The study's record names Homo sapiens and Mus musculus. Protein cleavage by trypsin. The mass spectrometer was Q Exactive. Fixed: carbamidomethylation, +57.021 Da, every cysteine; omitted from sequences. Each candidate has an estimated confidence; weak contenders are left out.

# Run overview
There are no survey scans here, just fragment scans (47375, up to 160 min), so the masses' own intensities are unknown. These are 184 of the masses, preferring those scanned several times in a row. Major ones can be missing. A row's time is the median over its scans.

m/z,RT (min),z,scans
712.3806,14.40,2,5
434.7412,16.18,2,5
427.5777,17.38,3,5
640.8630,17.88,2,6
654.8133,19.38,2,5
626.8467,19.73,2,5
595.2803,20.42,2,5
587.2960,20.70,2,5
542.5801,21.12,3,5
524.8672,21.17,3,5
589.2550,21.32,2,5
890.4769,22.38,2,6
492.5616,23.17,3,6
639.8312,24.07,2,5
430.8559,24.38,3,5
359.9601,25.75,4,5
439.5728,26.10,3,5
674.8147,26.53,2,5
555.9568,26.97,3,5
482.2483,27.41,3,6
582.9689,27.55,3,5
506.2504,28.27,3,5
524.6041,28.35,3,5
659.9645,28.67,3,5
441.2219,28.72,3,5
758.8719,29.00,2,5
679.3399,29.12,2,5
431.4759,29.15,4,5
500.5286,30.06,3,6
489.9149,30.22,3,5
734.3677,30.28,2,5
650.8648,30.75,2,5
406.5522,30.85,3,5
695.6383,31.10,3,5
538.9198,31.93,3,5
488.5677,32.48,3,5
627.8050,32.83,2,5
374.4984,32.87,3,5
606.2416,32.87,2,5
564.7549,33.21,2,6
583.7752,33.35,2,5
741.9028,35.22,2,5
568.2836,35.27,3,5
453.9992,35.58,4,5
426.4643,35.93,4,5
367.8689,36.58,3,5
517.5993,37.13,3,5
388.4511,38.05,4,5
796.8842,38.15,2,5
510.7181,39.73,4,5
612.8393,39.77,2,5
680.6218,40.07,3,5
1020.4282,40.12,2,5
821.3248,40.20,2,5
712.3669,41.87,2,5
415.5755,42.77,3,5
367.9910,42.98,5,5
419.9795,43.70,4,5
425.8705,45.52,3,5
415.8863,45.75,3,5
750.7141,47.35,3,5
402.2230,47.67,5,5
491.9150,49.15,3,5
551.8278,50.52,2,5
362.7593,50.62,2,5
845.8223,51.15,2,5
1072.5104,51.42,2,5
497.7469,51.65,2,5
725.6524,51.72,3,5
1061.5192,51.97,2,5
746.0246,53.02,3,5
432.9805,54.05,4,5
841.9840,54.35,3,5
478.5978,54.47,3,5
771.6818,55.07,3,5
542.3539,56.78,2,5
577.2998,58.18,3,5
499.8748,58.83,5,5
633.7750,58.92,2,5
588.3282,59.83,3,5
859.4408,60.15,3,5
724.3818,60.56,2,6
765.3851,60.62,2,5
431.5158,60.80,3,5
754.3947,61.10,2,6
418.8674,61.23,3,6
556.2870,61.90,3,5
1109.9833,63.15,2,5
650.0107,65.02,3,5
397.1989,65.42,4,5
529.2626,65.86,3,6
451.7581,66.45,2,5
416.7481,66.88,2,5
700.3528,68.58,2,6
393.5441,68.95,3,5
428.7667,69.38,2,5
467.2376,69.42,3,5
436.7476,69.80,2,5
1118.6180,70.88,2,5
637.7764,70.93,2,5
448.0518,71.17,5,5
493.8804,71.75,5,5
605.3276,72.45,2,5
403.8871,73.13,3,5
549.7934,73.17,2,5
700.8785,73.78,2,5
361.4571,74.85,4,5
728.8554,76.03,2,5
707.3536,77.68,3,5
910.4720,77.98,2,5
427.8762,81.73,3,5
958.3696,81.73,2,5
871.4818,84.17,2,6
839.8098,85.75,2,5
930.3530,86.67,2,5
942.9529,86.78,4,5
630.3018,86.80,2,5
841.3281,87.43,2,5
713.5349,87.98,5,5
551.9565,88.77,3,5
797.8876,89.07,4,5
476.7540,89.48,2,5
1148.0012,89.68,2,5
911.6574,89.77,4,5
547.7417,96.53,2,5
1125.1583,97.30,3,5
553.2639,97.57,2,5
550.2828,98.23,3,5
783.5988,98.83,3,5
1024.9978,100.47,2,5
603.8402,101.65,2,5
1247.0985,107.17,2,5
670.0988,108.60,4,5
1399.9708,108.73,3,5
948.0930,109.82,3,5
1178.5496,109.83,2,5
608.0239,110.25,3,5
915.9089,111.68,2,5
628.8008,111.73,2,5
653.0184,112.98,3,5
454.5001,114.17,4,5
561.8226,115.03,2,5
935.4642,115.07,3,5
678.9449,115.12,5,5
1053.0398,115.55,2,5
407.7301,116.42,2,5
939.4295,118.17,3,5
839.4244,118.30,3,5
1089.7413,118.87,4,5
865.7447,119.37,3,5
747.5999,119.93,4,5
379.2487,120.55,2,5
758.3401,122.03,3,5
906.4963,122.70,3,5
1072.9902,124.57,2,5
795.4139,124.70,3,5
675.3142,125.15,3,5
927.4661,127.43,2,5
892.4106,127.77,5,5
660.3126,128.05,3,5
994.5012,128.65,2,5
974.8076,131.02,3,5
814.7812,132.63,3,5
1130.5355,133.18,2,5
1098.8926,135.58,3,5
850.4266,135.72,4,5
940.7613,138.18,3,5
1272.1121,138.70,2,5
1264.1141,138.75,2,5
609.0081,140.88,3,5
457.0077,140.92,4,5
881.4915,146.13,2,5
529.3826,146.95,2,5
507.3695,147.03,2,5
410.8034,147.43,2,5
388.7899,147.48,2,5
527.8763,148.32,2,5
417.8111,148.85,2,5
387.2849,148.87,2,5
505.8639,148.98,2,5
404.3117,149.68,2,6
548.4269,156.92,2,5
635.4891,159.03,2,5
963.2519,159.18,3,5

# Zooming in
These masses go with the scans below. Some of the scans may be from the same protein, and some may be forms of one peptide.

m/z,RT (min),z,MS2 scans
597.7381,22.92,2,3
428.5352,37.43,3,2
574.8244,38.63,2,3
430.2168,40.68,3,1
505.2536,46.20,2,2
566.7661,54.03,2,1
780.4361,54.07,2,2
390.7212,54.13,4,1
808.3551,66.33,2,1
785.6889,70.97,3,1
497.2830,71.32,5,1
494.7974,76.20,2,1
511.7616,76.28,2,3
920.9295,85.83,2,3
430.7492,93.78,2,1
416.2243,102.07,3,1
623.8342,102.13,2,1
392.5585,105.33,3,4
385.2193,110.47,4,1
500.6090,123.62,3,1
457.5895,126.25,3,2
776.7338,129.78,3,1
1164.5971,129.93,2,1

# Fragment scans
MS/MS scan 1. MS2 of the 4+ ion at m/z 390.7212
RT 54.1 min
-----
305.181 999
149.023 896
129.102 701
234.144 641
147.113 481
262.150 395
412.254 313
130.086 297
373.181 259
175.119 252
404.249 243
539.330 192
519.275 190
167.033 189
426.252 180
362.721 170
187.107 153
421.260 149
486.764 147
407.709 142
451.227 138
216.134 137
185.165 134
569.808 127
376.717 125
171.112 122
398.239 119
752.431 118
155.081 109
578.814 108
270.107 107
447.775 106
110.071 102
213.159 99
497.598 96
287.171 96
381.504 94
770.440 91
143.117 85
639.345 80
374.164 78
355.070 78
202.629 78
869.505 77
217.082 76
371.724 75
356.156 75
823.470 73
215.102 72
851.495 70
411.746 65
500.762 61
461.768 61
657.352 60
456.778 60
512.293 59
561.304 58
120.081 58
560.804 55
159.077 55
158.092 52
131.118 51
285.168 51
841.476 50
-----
Rank 1: EGKKDVLVATDVASK 99%
Peaks accounted for: {"147.11": "y1", "234.14": "y2", "305.18": "y3", "404.25": "y4", "202.63": "y4 2+", "519.28": "y5", "657.35": "b6", "770.44": "b7", "869.51": "b8", "578.81": "b11 2+", "129.10": "y1-H2O", "130.09": "y1-NH3", "216.13": "y2-H2O", "639.35": "b6-H2O", "752.43": "b7-H2O", "376.72": "b7-H2O 2+", "851.50": "b8-H2O", "426.25": "b8-H2O 2+", "461.77": "b9-H2O 2+", "512.29": "b10-H2O 2+", "569.81": "b11-H2O 2+", "159.08": "a2", "287.17": "a3", "143.12": "int VA-CO", "171.11": "int VA", "185.17": "int VL-CO", "187.11": "int DV-CO", "213.16": "int VL", "215.10": "int DV", "217.08": "int TD"}

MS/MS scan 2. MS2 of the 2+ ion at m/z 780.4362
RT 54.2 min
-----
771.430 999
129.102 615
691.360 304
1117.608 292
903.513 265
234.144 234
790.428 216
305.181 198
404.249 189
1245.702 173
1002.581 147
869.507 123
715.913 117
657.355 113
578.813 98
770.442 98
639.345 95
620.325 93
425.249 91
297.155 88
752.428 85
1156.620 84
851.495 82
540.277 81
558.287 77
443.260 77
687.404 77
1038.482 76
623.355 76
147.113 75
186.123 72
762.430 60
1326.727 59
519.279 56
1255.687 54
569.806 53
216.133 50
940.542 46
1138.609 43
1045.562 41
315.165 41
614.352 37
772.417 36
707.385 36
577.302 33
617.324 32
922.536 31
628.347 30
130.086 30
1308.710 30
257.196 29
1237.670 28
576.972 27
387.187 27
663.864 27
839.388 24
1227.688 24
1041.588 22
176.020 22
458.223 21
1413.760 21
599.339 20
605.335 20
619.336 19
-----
Same neutral mass as scan 1, at another charge and at about the same time. Recurring here: scan 1's b7, b8, b11 2+, y1, y2, y3, y4 and y5.
Rank 1: EGKKDVLVATDVASK 99%
Peaks accounted for: {"147.11": "y1", "234.14": "y2", "305.18": "y3", "404.25": "y4", "519.28": "y5", "620.33": "y6", "691.36": "y7", "790.43": "y8", "903.51": "y9", "1002.58": "y10", "1117.61": "y11", "1245.70": "y12", "623.36": "y12 2+", "687.40": "y13 2+", "715.91": "y14 2+", "315.17": "b3", "443.26": "b4", "558.29": "b5", "657.36": "b6", "770.44": "b7", "869.51": "b8", "940.54": "b9", "1041.59": "b10", "1156.62": "b11", "578.81": "b11 2+", "1255.69": "b12", "628.35": "b12 2+", "1326.73": "b13", "663.86": "b13 2+", "1413.76": "b14", "707.39": "b14 2+", "129.10": "y1-H2O", "130.09": "y1-NH3", "216.13": "y2-H2O", "772.42": "y8-H2O", "1227.69": "y12-H2O", "614.35": "y12-H2O 2+", "297.16": "b3-H2O", "425.25": "b4-H2O", "540.28": "b5-H2O", "639.35": "b6-H2O", "752.43": "b7-H2O", "851.50": "b8-H2O", "922.54": "b9-H2O", "1138.61": "b11-H2O", "569.81": "b11-H2O 2+", "1237.67": "b12-H2O", "619.34": "b12-H2O 2+", "1308.71": "b13-H2O", "771.43": "prec-H2O 2+", "186.12": "int GK", "257.20": "int KK", "387.19": "int VATD"}

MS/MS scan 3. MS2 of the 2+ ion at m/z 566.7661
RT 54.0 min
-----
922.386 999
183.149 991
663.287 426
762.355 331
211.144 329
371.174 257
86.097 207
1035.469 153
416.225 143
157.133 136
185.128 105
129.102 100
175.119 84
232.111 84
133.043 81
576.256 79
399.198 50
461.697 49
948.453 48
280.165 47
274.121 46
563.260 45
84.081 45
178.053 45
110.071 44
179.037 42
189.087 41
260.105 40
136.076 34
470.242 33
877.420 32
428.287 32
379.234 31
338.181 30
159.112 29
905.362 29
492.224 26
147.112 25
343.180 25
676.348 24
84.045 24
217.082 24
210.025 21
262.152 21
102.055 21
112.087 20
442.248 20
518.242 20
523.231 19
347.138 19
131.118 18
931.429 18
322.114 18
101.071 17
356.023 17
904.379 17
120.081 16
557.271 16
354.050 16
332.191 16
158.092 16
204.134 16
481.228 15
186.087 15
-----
Rank 1: PICVSCPGSR 99%
Peaks accounted for: {"175.12": "y1", "262.15": "y2", "416.23": "y4", "576.26": "y5", "663.29": "y6", "762.36": "y7", "922.39": "y8", "461.70": "y8 2+", "1035.47": "y9", "518.24": "y9 2+", "211.14": "b2", "371.17": "b3", "470.24": "b4", "557.27": "b5", "158.09": "y1-NH3", "399.20": "y4-NH3", "904.38": "y8-H2O", "905.36": "y8-NH3", "183.15": "a2", "343.18": "a3", "442.25": "a4", "232.11": "int CV-CO", "260.11": "int CV", "274.12": "int IC", "347.14": "int CVS", "86.10": "imm(L/I)", "112.09": "imm(R-NH3)", "133.04": "imm(C(cam))"}

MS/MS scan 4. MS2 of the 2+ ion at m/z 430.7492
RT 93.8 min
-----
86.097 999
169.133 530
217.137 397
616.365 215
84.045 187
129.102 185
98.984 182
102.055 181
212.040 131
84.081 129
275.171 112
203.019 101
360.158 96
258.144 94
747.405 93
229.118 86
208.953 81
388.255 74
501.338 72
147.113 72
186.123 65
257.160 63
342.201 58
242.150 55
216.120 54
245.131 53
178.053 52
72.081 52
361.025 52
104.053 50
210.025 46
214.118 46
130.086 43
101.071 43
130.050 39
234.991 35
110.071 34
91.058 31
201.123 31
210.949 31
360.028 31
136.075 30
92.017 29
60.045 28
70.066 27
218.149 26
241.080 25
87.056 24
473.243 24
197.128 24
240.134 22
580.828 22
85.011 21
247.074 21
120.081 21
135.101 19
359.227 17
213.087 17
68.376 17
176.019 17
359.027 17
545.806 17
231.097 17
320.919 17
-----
Rank 1: LMDLLQK 99%
Peaks accounted for: {"147.11": "y1", "275.17": "y2", "388.26": "y3", "501.34": "y4", "616.37": "y5", "747.41": "y6", "245.13": "b2", "360.16": "b3", "473.24": "b4", "129.10": "y1-H2O", "130.09": "y1-NH3", "257.16": "y2-H2O", "258.14": "y2-NH3", "217.14": "a2", "201.12": "int DL-CO", "229.12": "int DL", "242.15": "int LQ", "247.07": "int MD", "342.20": "int DLL", "84.05": "imm(Q-NH3)", "84.08": "imm(K-NH3)", "86.10": "imm(L/I)", "101.07": "imm(Q)", "104.05": "imm(M)"}

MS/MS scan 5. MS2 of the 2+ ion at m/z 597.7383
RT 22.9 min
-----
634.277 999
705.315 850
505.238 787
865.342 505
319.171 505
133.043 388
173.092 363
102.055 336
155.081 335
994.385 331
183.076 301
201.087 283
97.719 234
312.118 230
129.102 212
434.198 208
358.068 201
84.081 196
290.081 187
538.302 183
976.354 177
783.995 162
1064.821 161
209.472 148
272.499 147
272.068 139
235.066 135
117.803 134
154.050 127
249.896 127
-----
Rank 1: EAECAEADSGR 99%
Peaks accounted for: {"319.17": "y3", "434.20": "y4", "505.24": "y5", "634.28": "y6", "705.32": "y7", "865.34": "y8", "994.39": "y9", "201.09": "b2", "183.08": "b2-H2O", "312.12": "b3-H2O", "102.06": "a1", "173.09": "a2", "272.07": "int EC-H2O", "290.08": "int EC", "133.04": "imm(C(cam))"}

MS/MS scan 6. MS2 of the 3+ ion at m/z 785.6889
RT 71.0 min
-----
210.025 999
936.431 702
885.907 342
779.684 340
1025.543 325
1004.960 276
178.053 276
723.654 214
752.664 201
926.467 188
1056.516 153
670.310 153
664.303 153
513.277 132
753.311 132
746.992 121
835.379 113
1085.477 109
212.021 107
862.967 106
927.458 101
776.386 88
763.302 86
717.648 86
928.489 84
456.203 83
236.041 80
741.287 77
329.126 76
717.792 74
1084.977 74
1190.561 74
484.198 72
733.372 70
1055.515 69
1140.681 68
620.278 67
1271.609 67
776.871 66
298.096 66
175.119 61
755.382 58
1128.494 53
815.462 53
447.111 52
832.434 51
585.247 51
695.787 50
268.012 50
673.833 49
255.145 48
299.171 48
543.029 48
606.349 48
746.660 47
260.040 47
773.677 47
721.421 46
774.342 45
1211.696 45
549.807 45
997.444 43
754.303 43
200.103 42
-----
Rank 1: VSCHTTCYRPTCVISTCPR 99%
Peaks accounted for: {"175.12": "y1", "620.28": "y5", "733.37": "y6", "832.43": "y7", "1190.56": "y10", "673.83": "y11 2+", "835.38": "y13 2+", "885.91": "y14 2+", "936.43": "y15 2+", "1004.96": "y16 2+", "670.31": "y16 3+", "1084.98": "y17 2+", "723.65": "y17 3+", "1128.49": "y18 2+", "752.66": "y18 3+", "484.20": "b4", "585.25": "b5", "255.15": "y2-NH3", "329.13": "b3-H2O", "753.31": "b12-H2O 2+", "456.20": "a4", "779.68": "prec-H2O 3+", "1085.48": "y17 2+ 13C"}

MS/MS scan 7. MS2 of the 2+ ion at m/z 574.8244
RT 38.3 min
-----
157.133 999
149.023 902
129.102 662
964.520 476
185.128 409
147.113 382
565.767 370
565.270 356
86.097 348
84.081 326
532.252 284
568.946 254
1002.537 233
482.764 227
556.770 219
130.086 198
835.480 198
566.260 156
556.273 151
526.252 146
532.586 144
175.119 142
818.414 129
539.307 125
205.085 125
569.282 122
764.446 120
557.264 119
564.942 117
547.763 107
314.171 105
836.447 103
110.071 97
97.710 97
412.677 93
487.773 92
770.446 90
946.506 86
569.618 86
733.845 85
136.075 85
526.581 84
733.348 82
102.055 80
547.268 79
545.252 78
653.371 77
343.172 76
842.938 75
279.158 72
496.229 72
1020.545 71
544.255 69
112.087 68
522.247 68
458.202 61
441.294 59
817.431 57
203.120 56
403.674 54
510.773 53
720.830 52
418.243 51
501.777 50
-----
Rank 1: AIEAFREGKK 99%
Peaks accounted for: {"147.11": "y1", "764.45": "y6", "835.48": "y7", "418.24": "y7 2+", "964.52": "y8", "482.76": "y8 2+", "539.31": "y9 2+", "185.13": "b2", "314.17": "b3", "1002.54": "b9", "501.78": "b9 2+", "129.10": "y1-H2O", "130.09": "y1-NH3", "946.51": "y8-H2O", "157.13": "a2", "343.17": "int REG", "84.08": "imm(K-NH3)", "86.10": "imm(L/I)", "102.06": "imm(E)", "112.09": "imm(R-NH3)"}

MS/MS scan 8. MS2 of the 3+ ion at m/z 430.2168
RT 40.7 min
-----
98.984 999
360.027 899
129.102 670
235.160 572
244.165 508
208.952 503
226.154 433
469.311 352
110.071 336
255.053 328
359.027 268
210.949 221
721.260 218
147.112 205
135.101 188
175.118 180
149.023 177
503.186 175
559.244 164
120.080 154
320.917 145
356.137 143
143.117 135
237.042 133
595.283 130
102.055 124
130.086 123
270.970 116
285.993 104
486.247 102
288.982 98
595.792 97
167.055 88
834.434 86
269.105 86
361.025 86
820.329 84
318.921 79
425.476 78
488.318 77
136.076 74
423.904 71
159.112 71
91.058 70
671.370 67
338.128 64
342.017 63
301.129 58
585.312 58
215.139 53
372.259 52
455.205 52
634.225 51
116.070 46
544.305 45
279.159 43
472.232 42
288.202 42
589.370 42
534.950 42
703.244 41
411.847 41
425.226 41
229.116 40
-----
Rank 1: VSMHYSDPKPK 99%
Peaks accounted for: {"147.11": "y1", "244.17": "y2", "372.26": "y3", "469.31": "y4", "235.16": "y4 2+", "671.37": "y6", "834.43": "y7", "486.25": "y8 2+", "595.28": "y10 2+", "455.21": "b4", "820.33": "b7", "129.10": "y1-H2O", "130.09": "y1-NH3", "226.15": "y2-H2O", "159.11": "a2", "338.13": "int SMH-H2O", "356.14": "int SMH", "503.19": "int HYSD", "110.07": "imm(H)", "136.08": "imm(Y)"}

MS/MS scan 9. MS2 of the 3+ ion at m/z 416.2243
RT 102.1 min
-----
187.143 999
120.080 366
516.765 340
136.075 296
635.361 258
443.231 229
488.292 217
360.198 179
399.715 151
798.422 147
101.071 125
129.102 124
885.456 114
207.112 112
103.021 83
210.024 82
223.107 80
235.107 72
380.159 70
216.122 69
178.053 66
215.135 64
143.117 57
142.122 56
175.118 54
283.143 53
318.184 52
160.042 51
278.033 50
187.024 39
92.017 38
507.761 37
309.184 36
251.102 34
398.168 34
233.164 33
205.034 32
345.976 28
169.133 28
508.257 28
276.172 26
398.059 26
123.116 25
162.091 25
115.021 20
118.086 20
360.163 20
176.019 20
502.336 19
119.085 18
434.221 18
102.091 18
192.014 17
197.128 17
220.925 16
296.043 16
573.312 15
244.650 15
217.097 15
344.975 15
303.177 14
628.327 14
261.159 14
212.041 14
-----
Rank 1: TIFSYFKGQR 99%
Peaks accounted for: {"175.12": "y1", "303.18": "y2", "360.20": "y3", "488.29": "y4", "244.65": "y4 2+", "635.36": "y5", "318.18": "y5 2+", "798.42": "y6", "399.72": "y6 2+", "885.46": "y7", "443.23": "y7 2+", "516.77": "y8 2+", "573.31": "y9 2+", "215.14": "b2", "434.22": "y7-H2O 2+", "507.76": "y8-H2O 2+", "508.26": "y8-NH3 2+", "197.13": "b2-H2O", "187.14": "a2", "207.11": "int FS-CO", "217.10": "int FS-H2O", "223.11": "int SY-CO", "233.16": "int IF-CO", "235.11": "int FS", "251.10": "int SY", "261.16": "int IF", "276.17": "int FK", "380.16": "int FSY-H2O", "398.17": "int FSY", "101.07": "imm(Q)", "120.08": "imm(F)", "136.08": "imm(Y)"}

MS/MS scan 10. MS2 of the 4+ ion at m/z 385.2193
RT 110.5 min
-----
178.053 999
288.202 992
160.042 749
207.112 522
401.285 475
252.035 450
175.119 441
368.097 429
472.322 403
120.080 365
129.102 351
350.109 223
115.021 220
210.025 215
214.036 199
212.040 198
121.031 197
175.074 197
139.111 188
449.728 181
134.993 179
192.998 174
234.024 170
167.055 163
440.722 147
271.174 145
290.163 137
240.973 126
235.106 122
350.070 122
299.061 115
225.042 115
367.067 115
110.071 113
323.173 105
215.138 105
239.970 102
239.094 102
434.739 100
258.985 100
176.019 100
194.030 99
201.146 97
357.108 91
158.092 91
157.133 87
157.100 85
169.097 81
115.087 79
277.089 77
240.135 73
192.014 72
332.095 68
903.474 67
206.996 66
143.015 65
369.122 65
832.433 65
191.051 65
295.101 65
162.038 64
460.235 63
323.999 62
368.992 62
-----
Rank 1: SFKEMKFPAAILR 99%
Peaks accounted for: {"175.12": "y1", "288.20": "y2", "401.29": "y3", "201.15": "y3 2+", "472.32": "y4", "235.11": "b2", "449.73": "b7 2+", "158.09": "y1-NH3", "271.17": "y2-NH3", "440.72": "b7-H2O 2+", "207.11": "a2", "240.14": "int PAA", "120.08": "imm(F)"}

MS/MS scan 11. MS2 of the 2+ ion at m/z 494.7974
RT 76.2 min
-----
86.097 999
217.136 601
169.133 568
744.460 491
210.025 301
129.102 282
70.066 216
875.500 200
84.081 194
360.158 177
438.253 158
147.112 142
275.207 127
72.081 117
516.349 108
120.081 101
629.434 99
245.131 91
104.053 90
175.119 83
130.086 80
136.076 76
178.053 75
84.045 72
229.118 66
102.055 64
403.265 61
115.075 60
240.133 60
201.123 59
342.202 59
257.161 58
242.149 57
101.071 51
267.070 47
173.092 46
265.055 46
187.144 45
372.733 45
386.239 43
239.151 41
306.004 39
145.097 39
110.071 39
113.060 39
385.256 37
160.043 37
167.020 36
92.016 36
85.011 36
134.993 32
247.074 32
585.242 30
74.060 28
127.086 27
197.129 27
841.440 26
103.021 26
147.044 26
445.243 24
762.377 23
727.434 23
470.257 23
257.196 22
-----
Against scan 4, the neutral mass is about 128.10 Da heavier. Recurring here: scan 4's b2, b3 and y1. Shifted by that mass: scan 4's y2 to 403.27 (y3 here), y3 to 516.35 (y4 here), y4 to 629.43 (y5 here), y5 to 744.46 (y6 here), y6 to 875.50 (y7 here).
Rank 1: LMDLLQKK 99%
Peaks accounted for: {"147.11": "y1", "275.21": "y2", "403.27": "y3", "516.35": "y4", "629.43": "y5", "744.46": "y6", "372.73": "y6 2+", "875.50": "y7", "438.25": "y7 2+", "245.13": "b2", "360.16": "b3", "129.10": "y1-H2O", "130.09": "y1-NH3", "257.20": "y2-H2O", "385.26": "y3-H2O", "386.24": "y3-NH3", "727.43": "y6-NH3", "217.14": "a2", "201.12": "int DL-CO", "229.12": "int DL", "242.15": "int LQ", "247.07": "int MD", "257.16": "int QK", "342.20": "int DLL", "470.26": "int DLLQ", "84.05": "imm(Q-NH3)", "84.08": "imm(K-NH3)", "86.10": "imm(L/I)", "101.07": "imm(Q)", "104.05": "imm(M)"}

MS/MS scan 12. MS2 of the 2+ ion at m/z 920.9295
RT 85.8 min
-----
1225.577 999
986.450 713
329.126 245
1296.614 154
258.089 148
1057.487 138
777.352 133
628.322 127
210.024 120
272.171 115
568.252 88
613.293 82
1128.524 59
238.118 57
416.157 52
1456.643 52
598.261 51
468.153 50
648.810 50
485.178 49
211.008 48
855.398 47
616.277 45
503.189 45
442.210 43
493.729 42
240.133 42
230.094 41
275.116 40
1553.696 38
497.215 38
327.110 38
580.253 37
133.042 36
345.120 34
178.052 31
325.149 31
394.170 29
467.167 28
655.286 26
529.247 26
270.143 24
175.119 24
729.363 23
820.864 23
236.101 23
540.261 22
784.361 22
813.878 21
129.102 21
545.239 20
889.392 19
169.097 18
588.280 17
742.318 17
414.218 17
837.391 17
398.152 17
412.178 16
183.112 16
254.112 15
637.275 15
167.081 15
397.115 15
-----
Rank 1: ISSPCAPAAPCTPCVPR 99%
Peaks accounted for: {"175.12": "y1", "272.17": "y2", "628.32": "y5", "729.36": "y6", "889.39": "y7", "986.45": "y8", "493.73": "y8 2+", "1057.49": "y9", "529.25": "y9 2+", "1128.52": "y10", "1225.58": "y11", "613.29": "y11 2+", "1296.61": "y12", "648.81": "y12 2+", "1456.64": "y13", "1553.70": "y14", "777.35": "y14 2+", "820.86": "y15 2+", "545.24": "b5", "616.28": "b6", "784.36": "b8", "855.40": "b9", "183.11": "b2-H2O", "270.14": "b3-H2O", "598.26": "b6-H2O", "837.39": "b9-H2O", "588.28": "a6", "169.10": "int AP", "230.09": "int PC-CO", "240.13": "int APA", "258.09": "int PC", "327.11": "int SPC-H2O", "329.13": "int PCA", "345.12": "int SPC", "416.16": "int SPCA", "497.22": "int PCAPA", "568.25": "int PCAPAA", "133.04": "imm(C(cam))"}

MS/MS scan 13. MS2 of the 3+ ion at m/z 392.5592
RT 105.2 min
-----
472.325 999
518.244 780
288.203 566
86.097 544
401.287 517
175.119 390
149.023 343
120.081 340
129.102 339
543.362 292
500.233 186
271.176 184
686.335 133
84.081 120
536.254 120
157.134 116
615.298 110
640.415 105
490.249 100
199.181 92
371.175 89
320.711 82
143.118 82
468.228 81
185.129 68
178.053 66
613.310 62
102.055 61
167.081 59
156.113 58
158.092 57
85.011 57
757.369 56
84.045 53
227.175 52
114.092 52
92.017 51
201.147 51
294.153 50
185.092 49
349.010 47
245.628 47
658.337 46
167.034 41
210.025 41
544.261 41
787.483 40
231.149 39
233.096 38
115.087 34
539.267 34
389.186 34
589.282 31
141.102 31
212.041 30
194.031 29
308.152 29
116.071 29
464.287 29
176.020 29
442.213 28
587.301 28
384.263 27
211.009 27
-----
Compared with scan 10, this peptide measures about 362.19 Da lighter. Recurring here: that scan's y1, y2, y3, y3 2+ and y4.
Rank 1: EMKFPAAILR 99%
Peaks accounted for: {"175.12": "y1", "288.20": "y2", "401.29": "y3", "201.15": "y3 2+", "472.33": "y4", "543.36": "y5", "640.42": "y6", "320.71": "y6 2+", "787.48": "y7", "389.19": "b3", "536.25": "b4", "158.09": "y1-NH3", "271.18": "y2-NH3", "384.26": "y3-NH3", "371.18": "b3-H2O", "518.24": "b4-H2O", "615.30": "b5-H2O", "308.15": "b5-H2O 2+", "686.34": "b6-H2O", "757.37": "b7-H2O", "102.06": "a1", "233.10": "a2", "157.13": "int AI-CO", "185.13": "int AI", "199.18": "int IL-CO", "227.18": "int IL", "84.05": "imm(E-H2O)", "84.08": "imm(K-NH3)", "86.10": "imm(L/I)", "120.08": "imm(F)"}

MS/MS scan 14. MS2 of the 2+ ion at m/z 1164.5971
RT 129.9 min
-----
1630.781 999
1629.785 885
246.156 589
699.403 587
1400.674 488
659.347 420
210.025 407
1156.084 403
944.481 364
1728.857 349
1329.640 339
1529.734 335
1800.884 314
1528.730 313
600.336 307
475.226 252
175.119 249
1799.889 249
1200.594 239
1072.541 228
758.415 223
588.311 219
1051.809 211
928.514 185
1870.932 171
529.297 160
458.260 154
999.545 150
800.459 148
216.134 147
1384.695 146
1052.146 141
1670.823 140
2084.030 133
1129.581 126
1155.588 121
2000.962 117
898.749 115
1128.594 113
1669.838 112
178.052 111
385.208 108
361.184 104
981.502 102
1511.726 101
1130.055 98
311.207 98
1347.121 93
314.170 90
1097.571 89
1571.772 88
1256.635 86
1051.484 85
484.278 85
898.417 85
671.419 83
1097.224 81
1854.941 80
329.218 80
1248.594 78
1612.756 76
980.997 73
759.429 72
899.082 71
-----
Rank 1: SKLEAAVTQAEQQGEVALNDAR 99%
Peaks accounted for: {"175.12": "y1", "246.16": "y2", "361.18": "y3", "475.23": "y4", "588.31": "y5", "659.35": "y6", "758.42": "y7", "944.48": "y9", "1072.54": "y10", "1200.59": "y11", "1329.64": "y12", "1400.67": "y13", "1528.73": "y14", "1629.79": "y15", "1728.86": "y16", "1799.89": "y17", "1870.93": "y18", "216.13": "b2", "329.22": "b3", "458.26": "b4", "529.30": "b5", "600.34": "b6", "699.40": "b7", "800.46": "b8", "928.51": "b9", "999.55": "b10", "1128.59": "b11", "1256.64": "b12", "1384.70": "b13", "1669.84": "b16", "1612.76": "y15-NH3", "311.21": "b3-H2O", "1155.59": "prec-H2O 2+", "1156.08": "prec-NH3 2+", "314.17": "int LEA", "385.21": "int LEAA", "1529.73": "y14 13C", "1630.78": "y15 13C", "1800.88": "y17 13C"}

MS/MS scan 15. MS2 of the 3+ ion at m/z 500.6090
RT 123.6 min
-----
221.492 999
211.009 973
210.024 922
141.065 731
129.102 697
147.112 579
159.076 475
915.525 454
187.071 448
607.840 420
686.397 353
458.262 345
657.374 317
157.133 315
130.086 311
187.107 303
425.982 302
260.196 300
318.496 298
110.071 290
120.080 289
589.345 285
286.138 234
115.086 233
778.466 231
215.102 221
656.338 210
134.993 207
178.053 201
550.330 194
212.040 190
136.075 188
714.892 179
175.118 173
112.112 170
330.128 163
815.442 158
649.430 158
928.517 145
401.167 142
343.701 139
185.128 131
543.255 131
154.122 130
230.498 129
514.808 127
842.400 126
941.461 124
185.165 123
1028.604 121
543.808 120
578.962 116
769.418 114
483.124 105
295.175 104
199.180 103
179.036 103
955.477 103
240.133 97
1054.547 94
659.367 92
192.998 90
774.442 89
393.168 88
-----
Rank 1: ADVDAIHEYLLLK 99%
Peaks accounted for: {"147.11": "y1", "260.20": "y2", "649.43": "y5", "778.47": "y6", "915.53": "y7", "458.26": "y7 2+", "1028.60": "y8", "514.81": "y8 2+", "550.33": "y9 2+", "607.84": "y10 2+", "657.37": "y11 2+", "714.89": "y12 2+", "187.07": "b2", "286.14": "b3", "401.17": "b4", "129.10": "y1-H2O", "130.09": "y1-NH3", "159.08": "a2", "330.13": "int DVD", "543.26": "int IHEY", "110.07": "imm(H)", "136.08": "imm(Y)"}
Looks chimeric with: IANFKIEPPGLFR, charge 3, m/z 501.29; its peaks: y1 175.12, b2 185.13, y5 589.35, y6 686.40, y7 815.44, y8 928.52

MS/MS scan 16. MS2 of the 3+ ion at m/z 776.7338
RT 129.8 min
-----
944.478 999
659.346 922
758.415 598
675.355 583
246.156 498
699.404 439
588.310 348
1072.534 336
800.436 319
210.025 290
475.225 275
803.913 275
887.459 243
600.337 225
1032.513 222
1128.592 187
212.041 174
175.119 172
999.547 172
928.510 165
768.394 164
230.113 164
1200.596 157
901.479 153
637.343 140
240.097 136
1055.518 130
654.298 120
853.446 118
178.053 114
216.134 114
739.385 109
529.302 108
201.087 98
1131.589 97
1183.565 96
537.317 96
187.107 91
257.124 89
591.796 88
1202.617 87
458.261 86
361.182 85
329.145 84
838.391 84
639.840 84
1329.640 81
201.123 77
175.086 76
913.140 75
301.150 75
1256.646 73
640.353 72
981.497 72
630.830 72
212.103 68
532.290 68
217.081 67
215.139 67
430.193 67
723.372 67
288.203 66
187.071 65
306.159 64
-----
The same neutral mass as scan 14, in a different charge state and at about the same time. Recurring here: scan 14's y4, y5, y6, y7, y9, y10, y11 and y12.
Rank 1: SKLEAAVTQAEQQGEVALNDAR 99%
Peaks accounted for: {"175.12": "y1", "246.16": "y2", "361.18": "y3", "475.23": "y4", "588.31": "y5", "659.35": "y6", "758.42": "y7", "887.46": "y8", "944.48": "y9", "1072.53": "y10", "1200.60": "y11", "1329.64": "y12", "216.13": "b2", "458.26": "b4", "529.30": "b5", "600.34": "b6", "699.40": "b7", "928.51": "b9", "999.55": "b10", "1128.59": "b11", "1256.65": "b12", "1055.52": "y10-NH3", "1183.57": "y11-NH3", "591.80": "y11-H2O 2+", "187.07": "int GE", "201.09": "int EA", "201.12": "int VT", "212.10": "int TQ-H2O", "230.11": "int TQ", "257.12": "int QQ", "301.15": "int TQA", "329.15": "int QAE", "430.19": "int TQAE"}

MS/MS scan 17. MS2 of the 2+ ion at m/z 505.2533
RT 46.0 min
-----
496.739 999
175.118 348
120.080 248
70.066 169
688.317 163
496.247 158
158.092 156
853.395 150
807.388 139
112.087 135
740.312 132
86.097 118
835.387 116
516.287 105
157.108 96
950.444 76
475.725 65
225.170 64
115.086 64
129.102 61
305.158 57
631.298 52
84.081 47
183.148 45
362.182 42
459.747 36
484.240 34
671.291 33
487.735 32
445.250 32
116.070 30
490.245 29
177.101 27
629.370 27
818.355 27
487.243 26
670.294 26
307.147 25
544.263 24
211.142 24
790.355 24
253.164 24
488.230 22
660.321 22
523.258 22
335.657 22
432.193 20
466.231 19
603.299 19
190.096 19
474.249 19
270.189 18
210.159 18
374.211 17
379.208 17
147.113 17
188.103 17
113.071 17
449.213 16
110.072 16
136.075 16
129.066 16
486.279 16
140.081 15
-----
Rank 1: none found

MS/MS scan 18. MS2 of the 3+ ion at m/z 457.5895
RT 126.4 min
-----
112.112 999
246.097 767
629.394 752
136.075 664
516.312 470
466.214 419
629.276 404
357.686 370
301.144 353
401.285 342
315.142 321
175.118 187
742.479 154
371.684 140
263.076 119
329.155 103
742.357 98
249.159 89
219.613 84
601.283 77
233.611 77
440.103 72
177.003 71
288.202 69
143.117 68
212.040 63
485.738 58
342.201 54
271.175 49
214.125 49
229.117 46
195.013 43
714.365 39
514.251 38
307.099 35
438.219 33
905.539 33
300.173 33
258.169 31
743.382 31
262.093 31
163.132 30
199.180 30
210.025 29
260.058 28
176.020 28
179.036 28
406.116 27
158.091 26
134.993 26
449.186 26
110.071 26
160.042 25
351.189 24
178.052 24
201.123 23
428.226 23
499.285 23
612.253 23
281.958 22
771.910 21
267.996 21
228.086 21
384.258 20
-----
Rank 1: EEIEQLIVVGNK 90%
Peaks accounted for: {"516.31": "y5", "629.39": "y6", "742.48": "y7", "629.28": "b5", "742.36": "b6", "499.29": "y5-NH3", "612.25": "b5-NH3", "601.28": "a5", "714.37": "a6"}

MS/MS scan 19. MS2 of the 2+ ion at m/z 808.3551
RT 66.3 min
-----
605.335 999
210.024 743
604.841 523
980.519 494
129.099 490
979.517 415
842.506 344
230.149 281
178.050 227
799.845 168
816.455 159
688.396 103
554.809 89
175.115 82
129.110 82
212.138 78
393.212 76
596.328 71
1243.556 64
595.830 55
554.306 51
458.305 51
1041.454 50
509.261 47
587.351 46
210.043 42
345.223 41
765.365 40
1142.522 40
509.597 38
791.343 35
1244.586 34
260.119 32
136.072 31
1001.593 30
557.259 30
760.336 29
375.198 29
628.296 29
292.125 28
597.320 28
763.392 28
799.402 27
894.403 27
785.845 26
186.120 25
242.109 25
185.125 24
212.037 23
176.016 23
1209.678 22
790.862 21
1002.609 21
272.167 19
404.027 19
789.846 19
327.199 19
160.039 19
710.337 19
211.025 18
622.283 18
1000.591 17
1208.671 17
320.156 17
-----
Rank 1: no peptide assigned

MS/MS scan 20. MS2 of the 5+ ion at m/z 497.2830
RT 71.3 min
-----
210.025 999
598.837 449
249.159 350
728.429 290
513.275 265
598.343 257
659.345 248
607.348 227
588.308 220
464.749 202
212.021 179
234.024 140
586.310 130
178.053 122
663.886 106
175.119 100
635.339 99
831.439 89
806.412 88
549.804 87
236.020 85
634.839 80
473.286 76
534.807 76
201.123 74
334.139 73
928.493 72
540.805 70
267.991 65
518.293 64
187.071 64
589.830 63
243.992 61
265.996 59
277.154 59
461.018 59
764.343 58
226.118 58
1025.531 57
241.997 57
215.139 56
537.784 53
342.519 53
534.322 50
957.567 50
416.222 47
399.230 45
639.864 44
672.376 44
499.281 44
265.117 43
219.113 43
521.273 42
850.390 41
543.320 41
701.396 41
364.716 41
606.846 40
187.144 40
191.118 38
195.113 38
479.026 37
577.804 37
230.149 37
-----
Rank 1: not identified

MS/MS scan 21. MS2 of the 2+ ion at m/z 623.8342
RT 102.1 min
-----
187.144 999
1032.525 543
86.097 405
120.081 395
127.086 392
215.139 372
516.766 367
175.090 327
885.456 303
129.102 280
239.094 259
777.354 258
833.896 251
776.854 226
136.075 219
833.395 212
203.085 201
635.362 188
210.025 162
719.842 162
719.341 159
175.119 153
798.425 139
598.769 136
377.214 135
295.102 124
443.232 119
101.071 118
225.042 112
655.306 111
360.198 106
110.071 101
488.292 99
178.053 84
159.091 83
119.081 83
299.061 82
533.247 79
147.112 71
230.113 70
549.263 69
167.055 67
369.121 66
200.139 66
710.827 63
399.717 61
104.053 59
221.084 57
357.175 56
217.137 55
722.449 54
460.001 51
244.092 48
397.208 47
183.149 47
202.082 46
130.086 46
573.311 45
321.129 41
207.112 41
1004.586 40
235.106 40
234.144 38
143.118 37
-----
Same neutral mass as scan 9, in a different charge state and at about the same time. The peaks in common include scan 9's y4, y5, y6, y6 2+, y7, y7 2+, y8 2+ and y9 2+.
Rank 1: TIFSYFKGQR 99%
Peaks accounted for: {"175.12": "y1", "360.20": "y3", "488.29": "y4", "635.36": "y5", "798.43": "y6", "399.72": "y6 2+", "885.46": "y7", "443.23": "y7 2+", "1032.53": "y8", "516.77": "y8 2+", "573.31": "y9 2+", "215.14": "b2", "187.14": "a2", "207.11": "int FS-CO", "235.11": "int FS", "86.10": "imm(L/I)", "101.07": "imm(Q)", "120.08": "imm(F)", "136.08": "imm(Y)"}

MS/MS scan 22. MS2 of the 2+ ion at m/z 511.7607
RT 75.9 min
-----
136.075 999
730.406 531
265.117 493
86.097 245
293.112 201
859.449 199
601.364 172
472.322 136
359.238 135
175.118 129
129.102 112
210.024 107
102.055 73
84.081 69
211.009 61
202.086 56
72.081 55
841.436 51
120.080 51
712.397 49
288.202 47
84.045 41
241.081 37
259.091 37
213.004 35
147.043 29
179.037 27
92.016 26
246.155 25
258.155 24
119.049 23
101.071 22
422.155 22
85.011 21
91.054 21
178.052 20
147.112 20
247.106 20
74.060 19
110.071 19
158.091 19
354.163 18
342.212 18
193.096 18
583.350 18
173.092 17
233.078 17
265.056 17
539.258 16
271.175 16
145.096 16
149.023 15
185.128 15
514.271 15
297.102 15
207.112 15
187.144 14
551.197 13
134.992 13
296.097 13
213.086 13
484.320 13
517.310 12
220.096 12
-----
Rank 1: no confident match

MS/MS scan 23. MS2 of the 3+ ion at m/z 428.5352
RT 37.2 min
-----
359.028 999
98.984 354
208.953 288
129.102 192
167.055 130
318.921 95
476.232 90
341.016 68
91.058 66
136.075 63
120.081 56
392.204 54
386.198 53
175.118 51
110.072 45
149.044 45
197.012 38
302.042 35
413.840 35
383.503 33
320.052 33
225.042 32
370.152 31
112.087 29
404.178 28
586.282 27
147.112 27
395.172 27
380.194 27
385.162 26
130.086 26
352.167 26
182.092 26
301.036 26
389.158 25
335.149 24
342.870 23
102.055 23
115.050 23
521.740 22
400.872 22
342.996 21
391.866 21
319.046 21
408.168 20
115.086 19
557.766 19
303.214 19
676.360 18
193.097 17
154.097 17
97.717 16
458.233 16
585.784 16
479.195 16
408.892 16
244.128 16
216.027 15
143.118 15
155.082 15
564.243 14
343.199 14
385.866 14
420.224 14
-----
Rank 1: not identified

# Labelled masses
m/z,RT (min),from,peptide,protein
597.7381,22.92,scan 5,EAECAEADSGR,-
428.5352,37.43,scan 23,unassigned,-
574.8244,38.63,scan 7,AIEAFREGKK,DDX41
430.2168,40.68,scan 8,VSMHYSDPKPK,RBM10
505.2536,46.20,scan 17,unassigned,-
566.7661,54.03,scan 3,PICVSCPGSR,-
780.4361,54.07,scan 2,EGKKDVLVATDVASK,DDX41
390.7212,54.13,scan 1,EGKKDVLVATDVASK,DDX41
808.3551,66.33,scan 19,unassigned,-
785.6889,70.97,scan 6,VSCHTTCYRPTCVISTCPR,"KRTAP4-6 of Homo sapiens (or a close relative), a contaminant"
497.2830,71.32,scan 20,unassigned,-
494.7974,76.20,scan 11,LMDLLQKK,DDX41
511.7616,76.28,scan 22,unassigned,-
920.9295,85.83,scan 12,ISSPCAPAAPCTPCVPR,-
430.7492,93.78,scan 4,LMDLLQK,DDX41
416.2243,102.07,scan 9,TIFSYFKGQR,DDX41
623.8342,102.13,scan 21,TIFSYFKGQR,DDX41
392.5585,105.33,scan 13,EMKFPAAILR,DDX41
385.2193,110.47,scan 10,SFKEMKFPAAILR,DDX41
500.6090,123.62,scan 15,ADVDAIHEYLLLK,DDX41
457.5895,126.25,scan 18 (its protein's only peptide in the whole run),EEIEQLIVVGNK,Exd1 (rests on one peptide)
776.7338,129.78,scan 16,SKLEAAVTQAEQQGEVALNDAR,-
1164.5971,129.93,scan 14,SKLEAAVTQAEQQGEVALNDAR,-

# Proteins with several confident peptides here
- Scans 1, 2, 4, 7, 9, 10, 11, 13, 15 and 21: 8 peptides of Probable ATP-dependent RNA helicase DDX41 (DDX41, Q9UJV9, Homo sapiens). These scans cover residues 182-194, 324-331, 360-369, 443-455 and 474-494 of its 622 residues.